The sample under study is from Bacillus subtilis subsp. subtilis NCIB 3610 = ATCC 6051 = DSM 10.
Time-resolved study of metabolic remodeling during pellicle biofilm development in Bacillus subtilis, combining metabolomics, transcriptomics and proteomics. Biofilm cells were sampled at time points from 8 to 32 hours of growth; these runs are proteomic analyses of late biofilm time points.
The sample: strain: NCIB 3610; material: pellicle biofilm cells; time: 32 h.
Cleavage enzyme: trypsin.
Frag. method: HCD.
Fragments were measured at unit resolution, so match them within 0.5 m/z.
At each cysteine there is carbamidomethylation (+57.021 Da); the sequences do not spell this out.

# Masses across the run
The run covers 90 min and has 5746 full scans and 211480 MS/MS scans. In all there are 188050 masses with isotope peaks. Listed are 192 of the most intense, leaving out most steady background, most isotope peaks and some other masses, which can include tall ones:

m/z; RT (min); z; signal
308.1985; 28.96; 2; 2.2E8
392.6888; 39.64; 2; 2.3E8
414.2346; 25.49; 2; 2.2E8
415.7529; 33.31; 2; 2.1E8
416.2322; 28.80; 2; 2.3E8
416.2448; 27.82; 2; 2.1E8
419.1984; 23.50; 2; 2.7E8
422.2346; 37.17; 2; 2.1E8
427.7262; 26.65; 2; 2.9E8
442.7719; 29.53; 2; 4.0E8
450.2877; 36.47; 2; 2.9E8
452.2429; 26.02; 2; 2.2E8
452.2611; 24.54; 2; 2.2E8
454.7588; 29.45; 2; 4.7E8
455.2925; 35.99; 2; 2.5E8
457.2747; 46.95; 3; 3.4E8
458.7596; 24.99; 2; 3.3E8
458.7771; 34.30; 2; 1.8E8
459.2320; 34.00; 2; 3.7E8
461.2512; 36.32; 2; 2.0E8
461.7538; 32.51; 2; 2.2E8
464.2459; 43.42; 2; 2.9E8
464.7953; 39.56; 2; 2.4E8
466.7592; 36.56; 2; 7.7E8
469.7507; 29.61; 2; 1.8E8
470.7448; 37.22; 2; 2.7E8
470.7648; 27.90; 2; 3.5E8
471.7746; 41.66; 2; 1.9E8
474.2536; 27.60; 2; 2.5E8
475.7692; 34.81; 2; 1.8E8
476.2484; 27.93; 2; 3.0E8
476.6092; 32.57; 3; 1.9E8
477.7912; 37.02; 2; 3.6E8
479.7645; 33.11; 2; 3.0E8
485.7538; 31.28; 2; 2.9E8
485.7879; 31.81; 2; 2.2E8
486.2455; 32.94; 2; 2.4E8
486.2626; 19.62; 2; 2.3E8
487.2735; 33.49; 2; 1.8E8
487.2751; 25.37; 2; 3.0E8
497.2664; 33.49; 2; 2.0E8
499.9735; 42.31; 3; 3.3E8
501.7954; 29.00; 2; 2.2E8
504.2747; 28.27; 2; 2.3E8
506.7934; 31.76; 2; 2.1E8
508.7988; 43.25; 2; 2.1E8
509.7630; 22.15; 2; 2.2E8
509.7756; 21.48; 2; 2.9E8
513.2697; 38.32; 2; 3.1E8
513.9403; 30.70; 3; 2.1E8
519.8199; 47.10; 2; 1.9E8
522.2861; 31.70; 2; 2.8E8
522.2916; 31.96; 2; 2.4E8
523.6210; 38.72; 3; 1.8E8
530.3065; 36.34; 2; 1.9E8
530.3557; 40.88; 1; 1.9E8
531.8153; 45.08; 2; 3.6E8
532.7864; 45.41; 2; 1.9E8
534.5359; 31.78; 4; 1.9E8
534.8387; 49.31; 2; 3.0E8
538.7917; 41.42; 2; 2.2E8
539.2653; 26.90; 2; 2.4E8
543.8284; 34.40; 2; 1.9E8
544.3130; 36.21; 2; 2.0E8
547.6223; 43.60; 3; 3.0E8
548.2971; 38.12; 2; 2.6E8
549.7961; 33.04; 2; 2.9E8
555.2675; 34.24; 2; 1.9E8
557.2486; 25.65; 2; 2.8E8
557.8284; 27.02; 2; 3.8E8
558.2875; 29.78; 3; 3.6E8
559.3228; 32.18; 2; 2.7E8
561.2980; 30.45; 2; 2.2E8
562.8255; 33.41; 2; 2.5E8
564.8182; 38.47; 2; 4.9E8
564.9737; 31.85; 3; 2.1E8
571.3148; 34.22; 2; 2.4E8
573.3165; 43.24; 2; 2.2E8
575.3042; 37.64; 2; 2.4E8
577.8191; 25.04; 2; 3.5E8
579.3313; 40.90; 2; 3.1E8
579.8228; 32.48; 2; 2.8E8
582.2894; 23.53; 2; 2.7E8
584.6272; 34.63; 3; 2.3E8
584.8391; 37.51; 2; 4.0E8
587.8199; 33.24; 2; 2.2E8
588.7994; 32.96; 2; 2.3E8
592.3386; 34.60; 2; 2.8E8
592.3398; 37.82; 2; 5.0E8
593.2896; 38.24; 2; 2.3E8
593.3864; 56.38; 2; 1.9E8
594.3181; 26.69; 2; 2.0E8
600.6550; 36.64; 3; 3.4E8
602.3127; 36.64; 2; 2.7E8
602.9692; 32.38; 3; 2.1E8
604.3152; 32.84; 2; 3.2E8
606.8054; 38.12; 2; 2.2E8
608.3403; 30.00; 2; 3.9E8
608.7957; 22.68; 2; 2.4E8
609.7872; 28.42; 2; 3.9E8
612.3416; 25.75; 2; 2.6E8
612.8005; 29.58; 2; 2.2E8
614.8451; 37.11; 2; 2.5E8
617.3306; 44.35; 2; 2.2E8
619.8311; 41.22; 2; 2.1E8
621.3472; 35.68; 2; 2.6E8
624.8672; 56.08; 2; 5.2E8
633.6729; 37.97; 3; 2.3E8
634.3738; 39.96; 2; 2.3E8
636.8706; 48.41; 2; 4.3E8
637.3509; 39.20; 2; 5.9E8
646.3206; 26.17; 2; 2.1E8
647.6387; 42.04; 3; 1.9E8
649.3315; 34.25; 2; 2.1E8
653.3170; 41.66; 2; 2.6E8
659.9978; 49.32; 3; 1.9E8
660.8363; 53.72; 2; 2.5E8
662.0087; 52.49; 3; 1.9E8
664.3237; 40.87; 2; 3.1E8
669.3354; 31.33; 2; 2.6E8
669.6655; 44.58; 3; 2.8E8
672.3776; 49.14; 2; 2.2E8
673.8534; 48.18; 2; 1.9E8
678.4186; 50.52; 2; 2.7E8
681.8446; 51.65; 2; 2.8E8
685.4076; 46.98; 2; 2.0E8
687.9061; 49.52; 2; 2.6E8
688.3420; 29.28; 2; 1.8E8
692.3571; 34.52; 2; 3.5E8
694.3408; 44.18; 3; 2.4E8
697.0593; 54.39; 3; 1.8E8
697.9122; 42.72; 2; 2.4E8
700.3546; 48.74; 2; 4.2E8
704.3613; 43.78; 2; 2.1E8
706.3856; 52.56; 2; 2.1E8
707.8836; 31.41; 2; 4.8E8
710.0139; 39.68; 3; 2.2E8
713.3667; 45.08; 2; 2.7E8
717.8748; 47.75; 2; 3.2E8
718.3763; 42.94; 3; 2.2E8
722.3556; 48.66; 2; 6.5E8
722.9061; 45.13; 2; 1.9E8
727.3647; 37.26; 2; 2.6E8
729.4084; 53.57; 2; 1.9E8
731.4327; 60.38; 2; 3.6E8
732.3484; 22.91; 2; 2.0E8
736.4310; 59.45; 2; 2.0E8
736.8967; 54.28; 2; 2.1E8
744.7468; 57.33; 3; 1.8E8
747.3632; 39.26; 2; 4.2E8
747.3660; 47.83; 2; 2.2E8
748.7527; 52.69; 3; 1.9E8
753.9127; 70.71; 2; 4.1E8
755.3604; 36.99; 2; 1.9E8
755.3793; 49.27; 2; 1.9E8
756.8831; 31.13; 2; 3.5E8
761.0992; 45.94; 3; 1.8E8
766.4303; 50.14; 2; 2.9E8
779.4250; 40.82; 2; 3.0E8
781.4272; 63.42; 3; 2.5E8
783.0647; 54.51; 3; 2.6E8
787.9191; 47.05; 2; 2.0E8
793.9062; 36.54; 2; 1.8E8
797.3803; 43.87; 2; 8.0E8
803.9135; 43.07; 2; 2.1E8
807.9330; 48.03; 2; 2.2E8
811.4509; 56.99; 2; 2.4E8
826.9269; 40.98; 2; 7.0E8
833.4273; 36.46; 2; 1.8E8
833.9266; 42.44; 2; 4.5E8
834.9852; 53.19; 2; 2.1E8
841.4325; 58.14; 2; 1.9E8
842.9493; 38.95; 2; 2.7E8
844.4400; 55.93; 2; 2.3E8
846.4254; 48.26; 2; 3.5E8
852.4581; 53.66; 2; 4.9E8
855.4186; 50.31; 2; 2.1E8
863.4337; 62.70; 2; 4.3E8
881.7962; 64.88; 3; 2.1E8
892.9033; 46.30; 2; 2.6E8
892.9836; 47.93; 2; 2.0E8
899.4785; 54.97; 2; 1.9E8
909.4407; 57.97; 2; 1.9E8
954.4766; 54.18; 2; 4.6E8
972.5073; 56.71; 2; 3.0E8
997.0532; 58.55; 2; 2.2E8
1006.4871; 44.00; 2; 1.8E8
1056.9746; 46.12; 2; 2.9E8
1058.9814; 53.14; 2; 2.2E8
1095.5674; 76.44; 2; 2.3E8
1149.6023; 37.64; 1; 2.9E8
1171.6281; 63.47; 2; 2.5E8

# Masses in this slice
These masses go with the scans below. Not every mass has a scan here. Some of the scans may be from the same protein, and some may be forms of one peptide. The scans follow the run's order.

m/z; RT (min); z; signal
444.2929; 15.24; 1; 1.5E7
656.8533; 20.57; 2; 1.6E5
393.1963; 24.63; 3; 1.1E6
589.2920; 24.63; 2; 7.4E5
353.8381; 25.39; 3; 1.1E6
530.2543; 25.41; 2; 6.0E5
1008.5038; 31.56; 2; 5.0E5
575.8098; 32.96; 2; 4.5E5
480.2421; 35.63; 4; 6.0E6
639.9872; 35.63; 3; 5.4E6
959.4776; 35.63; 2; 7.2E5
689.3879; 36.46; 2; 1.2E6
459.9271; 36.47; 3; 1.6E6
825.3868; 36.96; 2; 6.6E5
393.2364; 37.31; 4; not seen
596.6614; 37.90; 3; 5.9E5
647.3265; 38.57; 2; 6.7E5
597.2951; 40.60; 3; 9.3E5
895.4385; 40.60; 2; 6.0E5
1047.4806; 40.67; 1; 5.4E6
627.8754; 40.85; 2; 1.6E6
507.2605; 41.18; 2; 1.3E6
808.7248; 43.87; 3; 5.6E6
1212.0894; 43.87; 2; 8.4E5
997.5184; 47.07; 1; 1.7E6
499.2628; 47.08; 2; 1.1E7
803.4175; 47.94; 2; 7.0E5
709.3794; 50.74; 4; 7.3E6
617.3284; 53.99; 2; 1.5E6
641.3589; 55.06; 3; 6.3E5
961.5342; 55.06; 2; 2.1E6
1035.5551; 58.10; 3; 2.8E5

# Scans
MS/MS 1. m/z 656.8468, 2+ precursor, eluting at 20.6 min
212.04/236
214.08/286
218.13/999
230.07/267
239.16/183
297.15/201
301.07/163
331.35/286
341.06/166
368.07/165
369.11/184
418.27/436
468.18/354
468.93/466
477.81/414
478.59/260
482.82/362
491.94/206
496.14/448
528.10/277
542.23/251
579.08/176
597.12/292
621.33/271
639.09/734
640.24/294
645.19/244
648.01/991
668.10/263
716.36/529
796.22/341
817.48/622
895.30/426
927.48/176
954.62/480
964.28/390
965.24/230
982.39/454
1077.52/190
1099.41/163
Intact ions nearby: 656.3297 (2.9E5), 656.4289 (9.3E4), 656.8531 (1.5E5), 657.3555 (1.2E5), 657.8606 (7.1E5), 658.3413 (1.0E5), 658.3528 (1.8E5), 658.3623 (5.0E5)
Best match: AGTEHTAGAVSLAK
Assignment confidence: 99%
Alternative assignments: nothing close
Fragment matches:
y2+: 218.13
y3+: 331.35
y4+: 418.27
y7+: 645.19
y8+: 716.36
y9+: 817.48
y10+: 954.62
y10++: 477.81
y11++: 542.23
y13++: 621.33
b3+: 230.07
b5+: 496.14
b6+: 597.12
b7+: 668.10
b9+: 796.22
b10+: 895.30
b11+: 982.39
b11++: 491.94
b3-H2O+: 212.04
b4-H2O+: 341.06
b6-H2O+: 579.08
b12-H2O+: 1077.52
a5+: 468.18
parent-H2O++: 648.01

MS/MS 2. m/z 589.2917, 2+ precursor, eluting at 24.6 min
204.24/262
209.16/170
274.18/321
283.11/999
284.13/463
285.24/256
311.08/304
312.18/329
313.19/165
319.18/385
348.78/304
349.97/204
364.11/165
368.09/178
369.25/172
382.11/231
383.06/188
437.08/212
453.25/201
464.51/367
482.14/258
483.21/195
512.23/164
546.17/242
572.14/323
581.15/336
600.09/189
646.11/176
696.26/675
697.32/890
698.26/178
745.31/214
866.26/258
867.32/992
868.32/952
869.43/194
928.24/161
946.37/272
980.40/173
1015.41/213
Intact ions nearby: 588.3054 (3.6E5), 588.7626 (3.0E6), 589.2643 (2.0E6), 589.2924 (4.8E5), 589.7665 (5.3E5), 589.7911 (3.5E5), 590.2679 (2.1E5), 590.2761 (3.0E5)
Best match: YFGNPSSLHR
Assignment confidence: 99%
Alternative assignments: nothing close
Fragment matches:
y2+: 312.18
y4+: 512.23
y6+: 696.26
y6++: 348.78
y8+: 867.32
b2+: 311.08
b3+: 368.09
b4+: 482.14
b8+: 866.26
a2+: 283.11

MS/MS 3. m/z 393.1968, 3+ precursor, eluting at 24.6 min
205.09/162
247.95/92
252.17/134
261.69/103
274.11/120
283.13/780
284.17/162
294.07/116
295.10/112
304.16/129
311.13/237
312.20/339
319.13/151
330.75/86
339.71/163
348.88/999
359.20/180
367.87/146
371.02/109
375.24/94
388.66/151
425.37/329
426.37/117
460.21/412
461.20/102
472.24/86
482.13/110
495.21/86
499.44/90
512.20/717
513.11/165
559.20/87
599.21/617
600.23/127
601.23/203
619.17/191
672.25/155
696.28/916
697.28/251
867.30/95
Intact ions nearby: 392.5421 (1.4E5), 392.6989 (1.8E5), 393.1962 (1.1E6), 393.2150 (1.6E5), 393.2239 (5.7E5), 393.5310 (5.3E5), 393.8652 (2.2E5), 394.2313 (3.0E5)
The same neutral mass as scan 2, in a different charge state and at about the same time. Shared peaks include scan 2's b2+, b4+, y2+, y4+, y6+, y6++ and y8+.
Best match: YFGNPSSLHR
Assignment confidence: 99%
Alternative assignments: nothing close
Fragment matches:
y2+: 312.20
y3+: 425.37
y4+: 512.20
y5+: 599.21
y6+: 696.28
y6++: 348.88
y8+: 867.30
b2+: 311.13
b4+: 482.13
y4-NH3+: 495.21
a2+: 283.13
y3+ isotope: 426.37
y4+ isotope: 513.11
y5+ isotope: 600.23
y6+ isotope: 697.28

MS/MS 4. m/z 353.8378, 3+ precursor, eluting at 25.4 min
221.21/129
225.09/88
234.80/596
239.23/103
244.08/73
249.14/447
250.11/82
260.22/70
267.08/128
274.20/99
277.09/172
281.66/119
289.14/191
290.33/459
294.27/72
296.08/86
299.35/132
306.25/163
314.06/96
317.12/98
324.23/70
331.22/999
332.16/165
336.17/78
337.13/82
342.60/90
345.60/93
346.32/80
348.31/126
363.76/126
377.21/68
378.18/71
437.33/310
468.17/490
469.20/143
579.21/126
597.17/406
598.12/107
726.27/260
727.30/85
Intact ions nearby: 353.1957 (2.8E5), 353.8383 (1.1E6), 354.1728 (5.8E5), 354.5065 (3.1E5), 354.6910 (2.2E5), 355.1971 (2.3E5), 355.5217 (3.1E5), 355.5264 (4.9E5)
Best match: WFEEHGVR
Assignment confidence: 95%
Alternative assignments: nothing close
Fragment matches:
y2+: 274.20
y3+: 331.22
y4+: 468.17
y4++: 234.80
y5+: 597.17
y5++: 299.35
y6+: 726.27
y6++: 363.76
y7++: 437.33
y3-NH3+: 314.06
y4+ isotope: 469.20
y5+ isotope: 598.12
y6+ isotope: 727.30

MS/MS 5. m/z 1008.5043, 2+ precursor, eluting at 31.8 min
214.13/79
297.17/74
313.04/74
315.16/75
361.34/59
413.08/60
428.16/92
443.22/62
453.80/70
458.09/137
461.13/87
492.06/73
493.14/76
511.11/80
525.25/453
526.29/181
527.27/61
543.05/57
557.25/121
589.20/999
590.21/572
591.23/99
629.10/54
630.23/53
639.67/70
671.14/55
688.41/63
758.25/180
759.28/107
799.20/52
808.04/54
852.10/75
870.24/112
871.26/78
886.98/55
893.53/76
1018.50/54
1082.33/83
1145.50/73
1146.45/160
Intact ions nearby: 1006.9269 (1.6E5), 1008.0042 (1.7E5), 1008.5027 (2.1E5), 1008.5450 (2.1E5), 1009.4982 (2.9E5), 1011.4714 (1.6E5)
Best match: unknown

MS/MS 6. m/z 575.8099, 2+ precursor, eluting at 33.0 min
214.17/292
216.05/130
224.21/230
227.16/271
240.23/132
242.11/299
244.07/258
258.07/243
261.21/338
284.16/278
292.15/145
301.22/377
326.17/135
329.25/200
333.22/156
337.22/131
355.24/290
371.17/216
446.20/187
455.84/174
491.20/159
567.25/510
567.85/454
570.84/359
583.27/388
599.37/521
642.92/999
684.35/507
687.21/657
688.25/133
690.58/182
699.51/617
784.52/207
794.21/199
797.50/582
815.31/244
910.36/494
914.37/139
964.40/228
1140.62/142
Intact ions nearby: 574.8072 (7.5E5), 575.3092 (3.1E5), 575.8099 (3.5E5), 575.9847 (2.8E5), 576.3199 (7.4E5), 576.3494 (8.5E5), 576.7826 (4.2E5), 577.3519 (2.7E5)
Best match: SVGIQDYQIK
Assignment confidence: 55%
Alternative assignments: nothing close
Fragment matches:
y6+: 794.21
y8+: 964.40
b3+: 244.07
y2-H2O+: 242.11
y3-NH3+: 371.17
b6-NH3+: 583.27
a3+: 216.05
a4+: 329.25
parent-H2O++: 567.25

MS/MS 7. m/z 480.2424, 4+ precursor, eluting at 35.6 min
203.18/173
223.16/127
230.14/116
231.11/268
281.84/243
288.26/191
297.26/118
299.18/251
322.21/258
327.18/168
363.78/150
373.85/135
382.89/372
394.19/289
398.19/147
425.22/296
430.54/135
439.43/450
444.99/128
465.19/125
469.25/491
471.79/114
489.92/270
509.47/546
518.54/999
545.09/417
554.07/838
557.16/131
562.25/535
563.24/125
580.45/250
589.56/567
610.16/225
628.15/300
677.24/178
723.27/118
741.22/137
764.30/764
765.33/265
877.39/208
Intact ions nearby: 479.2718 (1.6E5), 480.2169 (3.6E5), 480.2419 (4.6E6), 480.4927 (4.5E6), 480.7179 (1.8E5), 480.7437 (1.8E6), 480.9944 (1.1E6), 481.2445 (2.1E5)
Best match: TEYYALAAGTISDHHIR
Assignment confidence: 99%
Alternative assignments: nothing close
Fragment matches:
y2+: 288.26
y3+: 425.22
y4+: 562.25
y4++: 281.84
y5+: 677.24
y6+: 764.30
y6++: 382.89
y7+: 877.39
y7++: 439.43
y8++: 489.92
y9++: 518.54
y10++: 554.07
y11++: 589.56
b2+: 231.11
b3+: 394.19
b4+: 557.16
b5+: 628.15
b6+: 741.22
b5-H2O+: 610.16
b6-H2O+: 723.27
y4+ isotope: 563.24
y6+ isotope: 765.33

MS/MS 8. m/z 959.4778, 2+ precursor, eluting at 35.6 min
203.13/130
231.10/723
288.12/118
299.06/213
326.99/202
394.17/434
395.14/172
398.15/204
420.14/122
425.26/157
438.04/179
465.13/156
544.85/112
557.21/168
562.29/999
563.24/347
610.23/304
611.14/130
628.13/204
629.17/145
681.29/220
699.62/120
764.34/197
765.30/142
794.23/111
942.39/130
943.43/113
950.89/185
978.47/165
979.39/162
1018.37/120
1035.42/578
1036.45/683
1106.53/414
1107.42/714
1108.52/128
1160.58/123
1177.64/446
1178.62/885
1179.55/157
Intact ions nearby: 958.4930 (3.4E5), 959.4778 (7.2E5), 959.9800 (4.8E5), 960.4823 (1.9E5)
The same neutral mass as scan 7, at another charge and at about the same time. Shared peaks include scan 7's b2+, b3+, b4+, b5+, y2+, y3+, y4+ and y6+.
Best match: TEYYALAAGTISDHHIR
Assignment confidence: 99%
Alternative assignments: nothing close
Fragment matches:
y2+: 288.12
y3+: 425.26
y4+: 562.29
y6+: 764.34
y8+: 978.47
y9+: 1035.42
y10+: 1106.53
y11+: 1177.64
y13++: 681.29
b2+: 231.10
b3+: 394.17
b4+: 557.21
b5+: 628.13
y10-H2O++: 544.85
y11-NH3+: 1160.58
b5-H2O+: 610.23
b7-H2O+: 794.23
a2+: 203.13
y4+ isotope: 563.24
b5-H2O+ isotope: 611.14

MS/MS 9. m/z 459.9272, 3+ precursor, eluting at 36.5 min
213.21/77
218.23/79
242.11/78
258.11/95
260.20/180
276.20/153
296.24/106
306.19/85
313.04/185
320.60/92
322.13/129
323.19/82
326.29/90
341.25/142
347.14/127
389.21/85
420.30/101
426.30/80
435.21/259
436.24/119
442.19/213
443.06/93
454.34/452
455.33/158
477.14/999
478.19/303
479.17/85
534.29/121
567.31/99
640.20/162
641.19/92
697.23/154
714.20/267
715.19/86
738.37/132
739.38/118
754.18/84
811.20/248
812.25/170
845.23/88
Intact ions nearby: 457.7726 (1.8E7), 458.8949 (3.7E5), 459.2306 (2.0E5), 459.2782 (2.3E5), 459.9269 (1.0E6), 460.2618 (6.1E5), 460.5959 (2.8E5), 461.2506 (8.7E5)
Best match: KLVLIGGGYGNMR
Assignment confidence: 99%
Alternative assignments: nothing close
Fragment matches:
y2+: 306.19
y4+: 477.14
y5+: 640.20
y5++: 320.60
y6+: 697.23
y7+: 754.18
y8+: 811.20
b2+: 242.11
b5+: 567.31
b8+: 738.37
b9-H2O++: 442.19
a4+: 426.30
b3+ or b7++: 341.25
y4+ isotope: 478.19

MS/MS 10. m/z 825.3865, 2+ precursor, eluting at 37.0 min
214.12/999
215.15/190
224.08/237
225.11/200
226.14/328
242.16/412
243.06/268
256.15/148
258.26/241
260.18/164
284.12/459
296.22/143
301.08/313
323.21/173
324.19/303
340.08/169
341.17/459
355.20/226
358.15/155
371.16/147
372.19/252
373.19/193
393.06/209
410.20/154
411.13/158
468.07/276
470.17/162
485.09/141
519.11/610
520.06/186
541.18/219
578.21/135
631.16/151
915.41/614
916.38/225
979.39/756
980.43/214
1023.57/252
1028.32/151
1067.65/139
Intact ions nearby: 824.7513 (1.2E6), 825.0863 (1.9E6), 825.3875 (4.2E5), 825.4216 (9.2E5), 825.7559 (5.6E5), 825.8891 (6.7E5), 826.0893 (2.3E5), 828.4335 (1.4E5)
Best match: WNGEALPESM(+15.99)PQFK
Assignment confidence: 90%
Alternative assignments: nothing close
Fragment matches:
y4+: 519.11
y8+: 979.39
b2+: 301.08
b3+: 358.15
b2-NH3+: 284.12
b3-H2O+: 340.08
b3-NH3+: 341.17
b4-NH3+: 470.17
b5-NH3+: 541.18
y4+ isotope: 520.06
y8+ isotope: 980.43

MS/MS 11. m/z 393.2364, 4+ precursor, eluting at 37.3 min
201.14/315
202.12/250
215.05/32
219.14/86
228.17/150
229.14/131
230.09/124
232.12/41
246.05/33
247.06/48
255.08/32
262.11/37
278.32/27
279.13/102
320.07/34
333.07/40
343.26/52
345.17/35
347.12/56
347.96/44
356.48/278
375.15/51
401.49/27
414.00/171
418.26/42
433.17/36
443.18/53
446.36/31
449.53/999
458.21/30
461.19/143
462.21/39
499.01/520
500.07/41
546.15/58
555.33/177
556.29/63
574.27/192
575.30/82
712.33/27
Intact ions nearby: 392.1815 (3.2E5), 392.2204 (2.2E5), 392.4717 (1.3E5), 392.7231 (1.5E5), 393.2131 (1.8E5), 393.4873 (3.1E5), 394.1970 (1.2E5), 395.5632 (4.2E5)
Best match: KAGFGLVADRPLIGR
Assignment confidence: 99%
Alternative assignments: nothing close
Fragment matches:
y2+: 232.12
y3+: 345.17
y4+: 458.21
y5+: 555.33
y6++: 356.48
y7++: 414.00
y8++: 449.53
y9++: 499.01
b5+: 461.19
b6+: 574.27
y2-NH3+: 215.05
b5-H2O+: 443.18
b5+ isotope: 462.21
b6+ isotope: 575.30

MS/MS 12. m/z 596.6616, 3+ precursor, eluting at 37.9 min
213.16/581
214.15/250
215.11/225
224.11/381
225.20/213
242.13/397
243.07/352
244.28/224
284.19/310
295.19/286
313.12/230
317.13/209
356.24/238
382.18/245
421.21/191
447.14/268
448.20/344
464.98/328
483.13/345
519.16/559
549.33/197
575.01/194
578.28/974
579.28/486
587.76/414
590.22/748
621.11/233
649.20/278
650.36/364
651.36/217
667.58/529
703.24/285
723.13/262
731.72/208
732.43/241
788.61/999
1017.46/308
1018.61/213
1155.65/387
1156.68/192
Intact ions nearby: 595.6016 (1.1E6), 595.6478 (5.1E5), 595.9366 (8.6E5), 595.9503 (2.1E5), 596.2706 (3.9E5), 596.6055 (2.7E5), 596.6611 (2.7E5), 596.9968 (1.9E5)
Best match: VLLEMGKGEQIAGSSIR
Assignment confidence: 90%
Alternative assignments: nothing close
Fragment matches:
y5+: 519.16
y6+: 590.22
y7+: 703.24
y10+: 1017.46
y13++: 667.58
y14++: 731.72
y15++: 788.61
b2+: 213.16
y10+ isotope: 1018.61

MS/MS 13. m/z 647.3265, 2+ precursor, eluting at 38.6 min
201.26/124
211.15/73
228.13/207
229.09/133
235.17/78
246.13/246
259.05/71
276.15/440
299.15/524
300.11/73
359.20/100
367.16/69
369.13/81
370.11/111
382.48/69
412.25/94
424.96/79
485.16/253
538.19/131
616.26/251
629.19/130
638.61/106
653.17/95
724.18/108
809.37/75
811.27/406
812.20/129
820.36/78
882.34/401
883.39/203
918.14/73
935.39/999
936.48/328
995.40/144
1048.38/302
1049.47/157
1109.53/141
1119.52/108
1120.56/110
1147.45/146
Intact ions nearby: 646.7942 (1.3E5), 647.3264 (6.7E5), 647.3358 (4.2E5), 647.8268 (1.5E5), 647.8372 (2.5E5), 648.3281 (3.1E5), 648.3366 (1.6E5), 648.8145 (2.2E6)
Best match: AINLASADFDTR
Assignment confidence: 99%
Alternative assignments: nothing close
Fragment matches:
y2+: 276.15
y4+: 538.19
y5+: 653.17
y6+: 724.18
y7+: 811.27
y8+: 882.34
y9+: 995.40
y10+: 1109.53
b3+: 299.15
b4+: 412.25
b11+: 1119.52
y2-NH3+: 259.05
y7+ isotope: 812.20
y8+ isotope: 883.39

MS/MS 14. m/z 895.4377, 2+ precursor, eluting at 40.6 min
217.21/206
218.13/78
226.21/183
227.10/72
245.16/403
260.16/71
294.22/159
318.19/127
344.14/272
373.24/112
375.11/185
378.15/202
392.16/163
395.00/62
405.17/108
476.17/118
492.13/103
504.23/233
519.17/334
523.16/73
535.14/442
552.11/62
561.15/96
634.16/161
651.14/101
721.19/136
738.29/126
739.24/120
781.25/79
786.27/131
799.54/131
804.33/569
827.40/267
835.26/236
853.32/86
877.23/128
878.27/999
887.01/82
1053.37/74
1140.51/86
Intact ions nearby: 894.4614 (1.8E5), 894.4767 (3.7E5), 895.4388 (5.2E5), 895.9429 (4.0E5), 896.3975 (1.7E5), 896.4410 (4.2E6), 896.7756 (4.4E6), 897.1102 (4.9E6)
Best match: RWNGEALPESMPQFK
Assignment confidence: 90%
Alternative assignments: nothing close
Fragment matches:
y2+: 294.22
y4+: 519.17
b7+: 827.40
b9+: 1053.37
b10+: 1140.51

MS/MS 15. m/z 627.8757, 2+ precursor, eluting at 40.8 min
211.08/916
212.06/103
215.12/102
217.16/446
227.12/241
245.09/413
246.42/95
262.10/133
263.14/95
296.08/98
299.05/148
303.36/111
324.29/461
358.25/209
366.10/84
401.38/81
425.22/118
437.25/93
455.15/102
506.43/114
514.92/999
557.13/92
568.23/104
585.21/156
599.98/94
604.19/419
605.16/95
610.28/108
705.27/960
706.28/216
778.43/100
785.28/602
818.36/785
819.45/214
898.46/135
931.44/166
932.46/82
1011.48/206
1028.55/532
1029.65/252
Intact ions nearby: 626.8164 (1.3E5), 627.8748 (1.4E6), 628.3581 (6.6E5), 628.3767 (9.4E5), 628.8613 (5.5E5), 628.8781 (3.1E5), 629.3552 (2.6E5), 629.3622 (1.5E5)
Best match: LIPLITGGSQQK
Assignment confidence: 90%
Alternative assignments: nothing close
Fragment matches:
y6+: 604.19
y7+: 705.27
y8+: 818.36
y9+: 931.44
y10+: 1028.55
y10++: 514.92
b2+: 227.12
b3+: 324.29
b4+: 437.25
y10-NH3+: 1011.48
a3+: 296.08
y6+ isotope: 605.16
y7+ isotope: 706.28
y8+ isotope: 819.45
y9+ isotope: 932.46
y10+ isotope: 1029.65

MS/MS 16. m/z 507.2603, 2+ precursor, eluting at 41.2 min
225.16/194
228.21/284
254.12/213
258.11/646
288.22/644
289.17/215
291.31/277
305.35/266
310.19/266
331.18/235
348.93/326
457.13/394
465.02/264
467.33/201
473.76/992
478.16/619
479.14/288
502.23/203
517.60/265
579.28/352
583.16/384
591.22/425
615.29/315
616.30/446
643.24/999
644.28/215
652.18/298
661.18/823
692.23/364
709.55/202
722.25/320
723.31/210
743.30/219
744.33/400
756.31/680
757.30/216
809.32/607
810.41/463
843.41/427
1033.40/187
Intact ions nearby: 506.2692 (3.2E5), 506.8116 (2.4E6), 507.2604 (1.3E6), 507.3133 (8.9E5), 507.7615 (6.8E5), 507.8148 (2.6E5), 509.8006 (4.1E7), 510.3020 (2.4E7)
Best match: SGLLWM(+15.99)YK
Assignment confidence: 90%
Alternative assignments: nothing close
Fragment matches:
y2+: 310.19
y3+: 457.13
y4+: 643.24
y5+: 756.31
b3+: 258.11
y4+ isotope: 644.28
y5+ isotope: 757.30

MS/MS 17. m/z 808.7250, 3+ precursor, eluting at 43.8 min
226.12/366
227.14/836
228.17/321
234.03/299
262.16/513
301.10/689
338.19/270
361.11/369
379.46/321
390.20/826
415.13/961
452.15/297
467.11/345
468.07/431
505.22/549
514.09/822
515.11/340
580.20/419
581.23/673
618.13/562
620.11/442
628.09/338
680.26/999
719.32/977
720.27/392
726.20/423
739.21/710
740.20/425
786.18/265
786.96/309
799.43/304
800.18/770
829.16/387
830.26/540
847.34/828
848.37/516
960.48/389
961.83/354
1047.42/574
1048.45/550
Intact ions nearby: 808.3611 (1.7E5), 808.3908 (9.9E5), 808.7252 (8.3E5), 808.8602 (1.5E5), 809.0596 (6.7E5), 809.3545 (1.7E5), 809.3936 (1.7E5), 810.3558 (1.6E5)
Best match: YHNVPGAPEFTYSIQTIDQSR isolated at M+1
Assignment confidence: 50%
Alternative assignments: YHN(+0.98)VPGAPEFTYSIQTIDQSR (prob. 25%); YHNVPGAPEFTYSIQ(+0.98)TIDQSR (prob. 10%)
Fragment matches (best match):
y2+: 262.16
y3+: 390.20
y4+: 505.22
y5+: 618.13
y6+: 719.32
y7+: 847.34
y8+: 960.48
y9+: 1047.42
b2+: 301.10
b3+: 415.13
b7+: 739.21
y13-NH3++: 786.18
y6+ isotope: 720.27
b7+ isotope: 740.20
y7+ isotope: 848.37

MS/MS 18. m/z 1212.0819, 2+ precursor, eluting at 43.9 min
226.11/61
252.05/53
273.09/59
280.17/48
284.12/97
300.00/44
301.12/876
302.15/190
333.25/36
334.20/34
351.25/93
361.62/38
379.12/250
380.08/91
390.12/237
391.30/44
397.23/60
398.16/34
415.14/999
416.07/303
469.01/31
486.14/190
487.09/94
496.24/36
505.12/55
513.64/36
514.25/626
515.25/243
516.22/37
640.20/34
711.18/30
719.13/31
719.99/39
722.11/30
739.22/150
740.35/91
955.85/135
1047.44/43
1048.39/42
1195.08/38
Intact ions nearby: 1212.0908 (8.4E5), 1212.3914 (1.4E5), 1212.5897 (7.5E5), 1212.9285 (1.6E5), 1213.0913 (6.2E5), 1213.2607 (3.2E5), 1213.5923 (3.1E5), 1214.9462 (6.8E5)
Best match: YHNVPGAPEFTYSIQTIDQSR
Assignment confidence: 90%
Alternative assignments: nothing close
Fragment matches:
y3+: 390.12
y4+: 505.12
y9+: 1047.44
y17++: 955.85
b2+: 301.12
b3+: 415.14
b4+: 514.25
b7+: 739.22
b3-H2O+: 397.23
b4-H2O+: 496.24
b7-NH3+: 722.11
a2+: 273.09
a4+: 486.14
a6+: 640.20
a7+: 711.18
y3+ isotope: 391.30
b3+ isotope: 416.07
b4+ isotope: 515.25
b7+ isotope: 740.35

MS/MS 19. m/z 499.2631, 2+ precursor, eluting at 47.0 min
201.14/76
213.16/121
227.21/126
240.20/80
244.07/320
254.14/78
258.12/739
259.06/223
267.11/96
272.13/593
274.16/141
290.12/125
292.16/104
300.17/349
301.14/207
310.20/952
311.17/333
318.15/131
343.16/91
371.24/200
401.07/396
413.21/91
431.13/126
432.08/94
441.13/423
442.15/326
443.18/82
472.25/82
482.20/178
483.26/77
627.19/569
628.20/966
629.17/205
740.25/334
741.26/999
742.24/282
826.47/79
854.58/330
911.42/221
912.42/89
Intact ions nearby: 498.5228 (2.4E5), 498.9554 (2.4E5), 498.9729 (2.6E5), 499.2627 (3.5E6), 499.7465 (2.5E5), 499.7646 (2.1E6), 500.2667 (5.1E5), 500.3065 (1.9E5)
Compared with scan 16, this peptide measures about 15.99 Da lighter. Shared peaks include scan 16's b3+ and y2+. Moved by the same mass: scan 16's y3+ to 441.13, y4+ to 627.19, y5+ to 740.25.
Best match: SGLLWMYK
Assignment confidence: 99%
Alternative assignments: nothing close
Fragment matches:
y2+: 310.20
y3+: 441.13
y4+: 627.19
y5+: 740.25
b3+: 258.12
b4+: 371.24
y2-H2O+: 292.16
b3-H2O+: 240.20
a4+: 343.16

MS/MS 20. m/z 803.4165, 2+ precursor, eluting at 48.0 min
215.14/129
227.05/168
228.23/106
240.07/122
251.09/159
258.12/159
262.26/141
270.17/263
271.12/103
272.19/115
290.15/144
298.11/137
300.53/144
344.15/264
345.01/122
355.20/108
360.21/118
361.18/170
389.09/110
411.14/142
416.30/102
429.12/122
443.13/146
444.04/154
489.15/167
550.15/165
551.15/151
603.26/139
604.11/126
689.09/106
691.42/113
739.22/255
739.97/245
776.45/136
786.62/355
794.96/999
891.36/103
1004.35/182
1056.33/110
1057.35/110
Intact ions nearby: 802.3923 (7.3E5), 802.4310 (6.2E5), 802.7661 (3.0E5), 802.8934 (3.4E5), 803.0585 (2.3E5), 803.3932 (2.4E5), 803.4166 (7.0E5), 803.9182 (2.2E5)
Best match: ESRDDLNIILFDR
Assignment confidence: 90%
Alternative assignments: nothing close
Fragment matches:
y2+: 290.15
y4+: 550.15
y6+: 776.45
y12++: 739.22
b5+: 603.26
b9+: 1056.33
y2-H2O+: 272.19
b3-H2O+: 355.20

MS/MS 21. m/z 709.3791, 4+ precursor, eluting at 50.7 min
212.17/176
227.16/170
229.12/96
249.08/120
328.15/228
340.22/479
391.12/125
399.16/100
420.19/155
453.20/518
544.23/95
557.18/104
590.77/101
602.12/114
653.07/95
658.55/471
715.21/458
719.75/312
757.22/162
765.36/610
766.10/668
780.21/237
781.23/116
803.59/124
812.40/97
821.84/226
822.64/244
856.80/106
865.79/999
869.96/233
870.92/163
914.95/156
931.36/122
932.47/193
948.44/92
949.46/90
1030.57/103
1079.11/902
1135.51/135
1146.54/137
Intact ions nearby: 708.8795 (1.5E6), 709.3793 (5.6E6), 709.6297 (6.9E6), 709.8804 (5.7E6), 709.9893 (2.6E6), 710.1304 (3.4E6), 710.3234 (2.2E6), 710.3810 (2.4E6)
Best match: LLPNQLPDDVSITLIDRNPYHCLK
Assignment confidence: 99%
Alternative assignments: nothing close
Fragment matches:
y3+: 420.19
y4+: 557.18
y7+: 931.36
y8++: 544.23
y9++: 602.12
y10++: 658.55
y11++: 715.21
y12++: 765.36
y13++: 821.84
y14++: 865.79
y15++: 914.95
y18+++: 719.75
y19++: 1135.51
b2+: 227.16
b6++: 340.22
y19+++ or y12-NH3++: 757.22

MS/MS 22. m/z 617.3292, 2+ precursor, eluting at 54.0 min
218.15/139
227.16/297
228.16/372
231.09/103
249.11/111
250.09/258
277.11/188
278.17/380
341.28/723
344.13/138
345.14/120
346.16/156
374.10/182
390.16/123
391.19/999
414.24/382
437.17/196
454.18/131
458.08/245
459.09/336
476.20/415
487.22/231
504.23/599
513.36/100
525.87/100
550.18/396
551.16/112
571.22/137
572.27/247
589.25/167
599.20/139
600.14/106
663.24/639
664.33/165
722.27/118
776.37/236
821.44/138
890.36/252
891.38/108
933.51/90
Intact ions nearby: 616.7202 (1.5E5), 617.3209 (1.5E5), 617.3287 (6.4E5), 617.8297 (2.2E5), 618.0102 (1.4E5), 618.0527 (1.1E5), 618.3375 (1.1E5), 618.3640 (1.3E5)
Relative to scan 20, the neutral mass is about 372.17 Da lighter. Shared peaks include scan 20's y4+ and y6+. Shifted by that mass: that scan's b5+ to 231.09 (b2+ here).
Best match: DDLNIILFDR
Assignment confidence: 99%
Alternative assignments: nothing close
Fragment matches:
y3+: 437.17
y4+: 550.18
y5+: 663.24
y6+: 776.37
y7+: 890.36
b2+: 231.09
b3+: 344.13
b4+: 458.08
b5+: 571.22
y4+ isotope: 551.16
y5+ isotope: 664.33
y7+ isotope: 891.38

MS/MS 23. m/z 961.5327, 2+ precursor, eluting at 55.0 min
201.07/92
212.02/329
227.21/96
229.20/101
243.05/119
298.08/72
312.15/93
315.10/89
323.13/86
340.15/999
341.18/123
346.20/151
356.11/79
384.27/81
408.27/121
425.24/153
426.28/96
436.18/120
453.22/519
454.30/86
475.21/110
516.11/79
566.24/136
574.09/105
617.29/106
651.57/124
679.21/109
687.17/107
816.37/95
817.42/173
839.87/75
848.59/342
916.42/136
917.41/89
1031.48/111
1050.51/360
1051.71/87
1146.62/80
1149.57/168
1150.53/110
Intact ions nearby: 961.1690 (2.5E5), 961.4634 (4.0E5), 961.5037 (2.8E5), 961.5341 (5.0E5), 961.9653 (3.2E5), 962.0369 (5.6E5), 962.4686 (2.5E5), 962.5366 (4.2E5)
Best match: LLPNQLPDDVSITLIDR
Assignment confidence: 99%
Alternative assignments: nothing close
Fragment matches:
y5+: 617.29
y7+: 817.42
y8+: 916.42
y9+: 1031.48
y10+: 1146.62
y15++: 848.59
b2+: 227.21
b5+: 566.24
b6+ or y12++: 679.21
y8+ isotope: 917.41

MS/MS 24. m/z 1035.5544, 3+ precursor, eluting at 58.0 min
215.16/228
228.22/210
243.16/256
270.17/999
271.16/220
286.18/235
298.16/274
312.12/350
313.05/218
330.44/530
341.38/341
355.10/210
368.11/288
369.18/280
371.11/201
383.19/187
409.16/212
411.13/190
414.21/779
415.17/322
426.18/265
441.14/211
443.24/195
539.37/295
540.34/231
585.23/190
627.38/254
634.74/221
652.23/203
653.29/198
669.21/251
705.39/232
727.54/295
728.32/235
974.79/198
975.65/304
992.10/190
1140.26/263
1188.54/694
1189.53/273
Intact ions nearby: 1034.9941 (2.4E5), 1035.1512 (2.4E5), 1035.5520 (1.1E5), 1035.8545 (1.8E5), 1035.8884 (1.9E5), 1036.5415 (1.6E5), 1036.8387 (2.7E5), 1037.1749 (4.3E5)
Best match: LSEIEGVVINTPQMNSAPHIINFSVPGIK
Assignment confidence: 60%
Alternative assignments: nothing close
Fragment matches:
y4+: 414.21
y18++: 975.65
b4+: 443.24
y2-NH3+: 243.16
b3-H2O+: 312.12

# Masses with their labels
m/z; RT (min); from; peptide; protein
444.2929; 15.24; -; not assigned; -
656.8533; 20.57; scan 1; AGTEHTAGAVSLAK; iscS2
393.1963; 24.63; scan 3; YFGNPSSLHR; iscS2
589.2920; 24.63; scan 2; YFGNPSSLHR; iscS2
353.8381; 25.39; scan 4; WFEEHGVR; yutJ
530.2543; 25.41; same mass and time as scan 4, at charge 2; WFEEHGVR; yutJ
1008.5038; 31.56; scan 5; not assigned; -
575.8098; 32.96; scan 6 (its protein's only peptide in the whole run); SVGIQDYQIK (uncertain); rodA, if the peptide is right (rests on one peptide)
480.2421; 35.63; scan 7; TEYYALAAGTISDHHIR; yutJ
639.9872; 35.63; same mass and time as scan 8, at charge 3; TEYYALAAGTISDHHIR; yutJ
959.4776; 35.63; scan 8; TEYYALAAGTISDHHIR; yutJ
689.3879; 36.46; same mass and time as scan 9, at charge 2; KLVLIGGGYGNMR; yutJ
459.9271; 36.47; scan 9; KLVLIGGGYGNMR; yutJ
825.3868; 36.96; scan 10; WNGEALPESM(+15.99)PQFK; yutJ
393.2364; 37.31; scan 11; KAGFGLVADRPLIGR; yutJ
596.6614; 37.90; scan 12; VLLEMGKGEQIAGSSIR; iscS2
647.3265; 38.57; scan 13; AINLASADFDTR; iscS2
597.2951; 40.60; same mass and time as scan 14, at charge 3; RWNGEALPESMPQFK; yutJ
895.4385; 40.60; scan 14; RWNGEALPESMPQFK; yutJ
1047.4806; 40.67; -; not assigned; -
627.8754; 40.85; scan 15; LIPLITGGSQQK; iscS2
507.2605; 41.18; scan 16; SGLLWM(+15.99)YK; yutJ
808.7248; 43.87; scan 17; YHNVPGAPEFTYSIQTIDQSR isolated at M+1 (modification uncertain); yutJ
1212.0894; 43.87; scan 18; YHNVPGAPEFTYSIQTIDQSR; yutJ
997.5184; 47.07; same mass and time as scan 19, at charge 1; SGLLWMYK; yutJ
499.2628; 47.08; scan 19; SGLLWMYK; yutJ
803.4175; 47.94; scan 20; ESRDDLNIILFDR; yutJ
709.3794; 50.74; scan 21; LLPNQLPDDVSITLIDRNPYHCLK; yutJ
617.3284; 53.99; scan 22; DDLNIILFDR; yutJ
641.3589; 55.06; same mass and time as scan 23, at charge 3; LLPNQLPDDVSITLIDR; yutJ
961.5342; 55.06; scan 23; LLPNQLPDDVSITLIDR; yutJ
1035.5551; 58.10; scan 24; LSEIEGVVINTPQMNSAPHIINFSVPGIK (uncertain); iscS2, if the peptide is right

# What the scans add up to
- Scans 1, 2, 3, 12, 13 and 15: 5 peptides of Putative cysteine desulfurase IscS 2 (iscS2, O34874). These scans cover residues 27-36, 220-231, 235-260 and 334-350 of its 381 residues. Scan 24 may belong here too.
- Scans 4, 7, 8, 9, 10, 11, 14, 16, 17, 18, 19, 20, 21, 22 and 23: 12 peptides of NADH dehydrogenase-like protein YutJ (yutJ, O32117). These scans cover residues 3-15, 20-60, 109-129, 162-174, 193-200, 298-312, 323-337 and 344-351 of its 355 residues.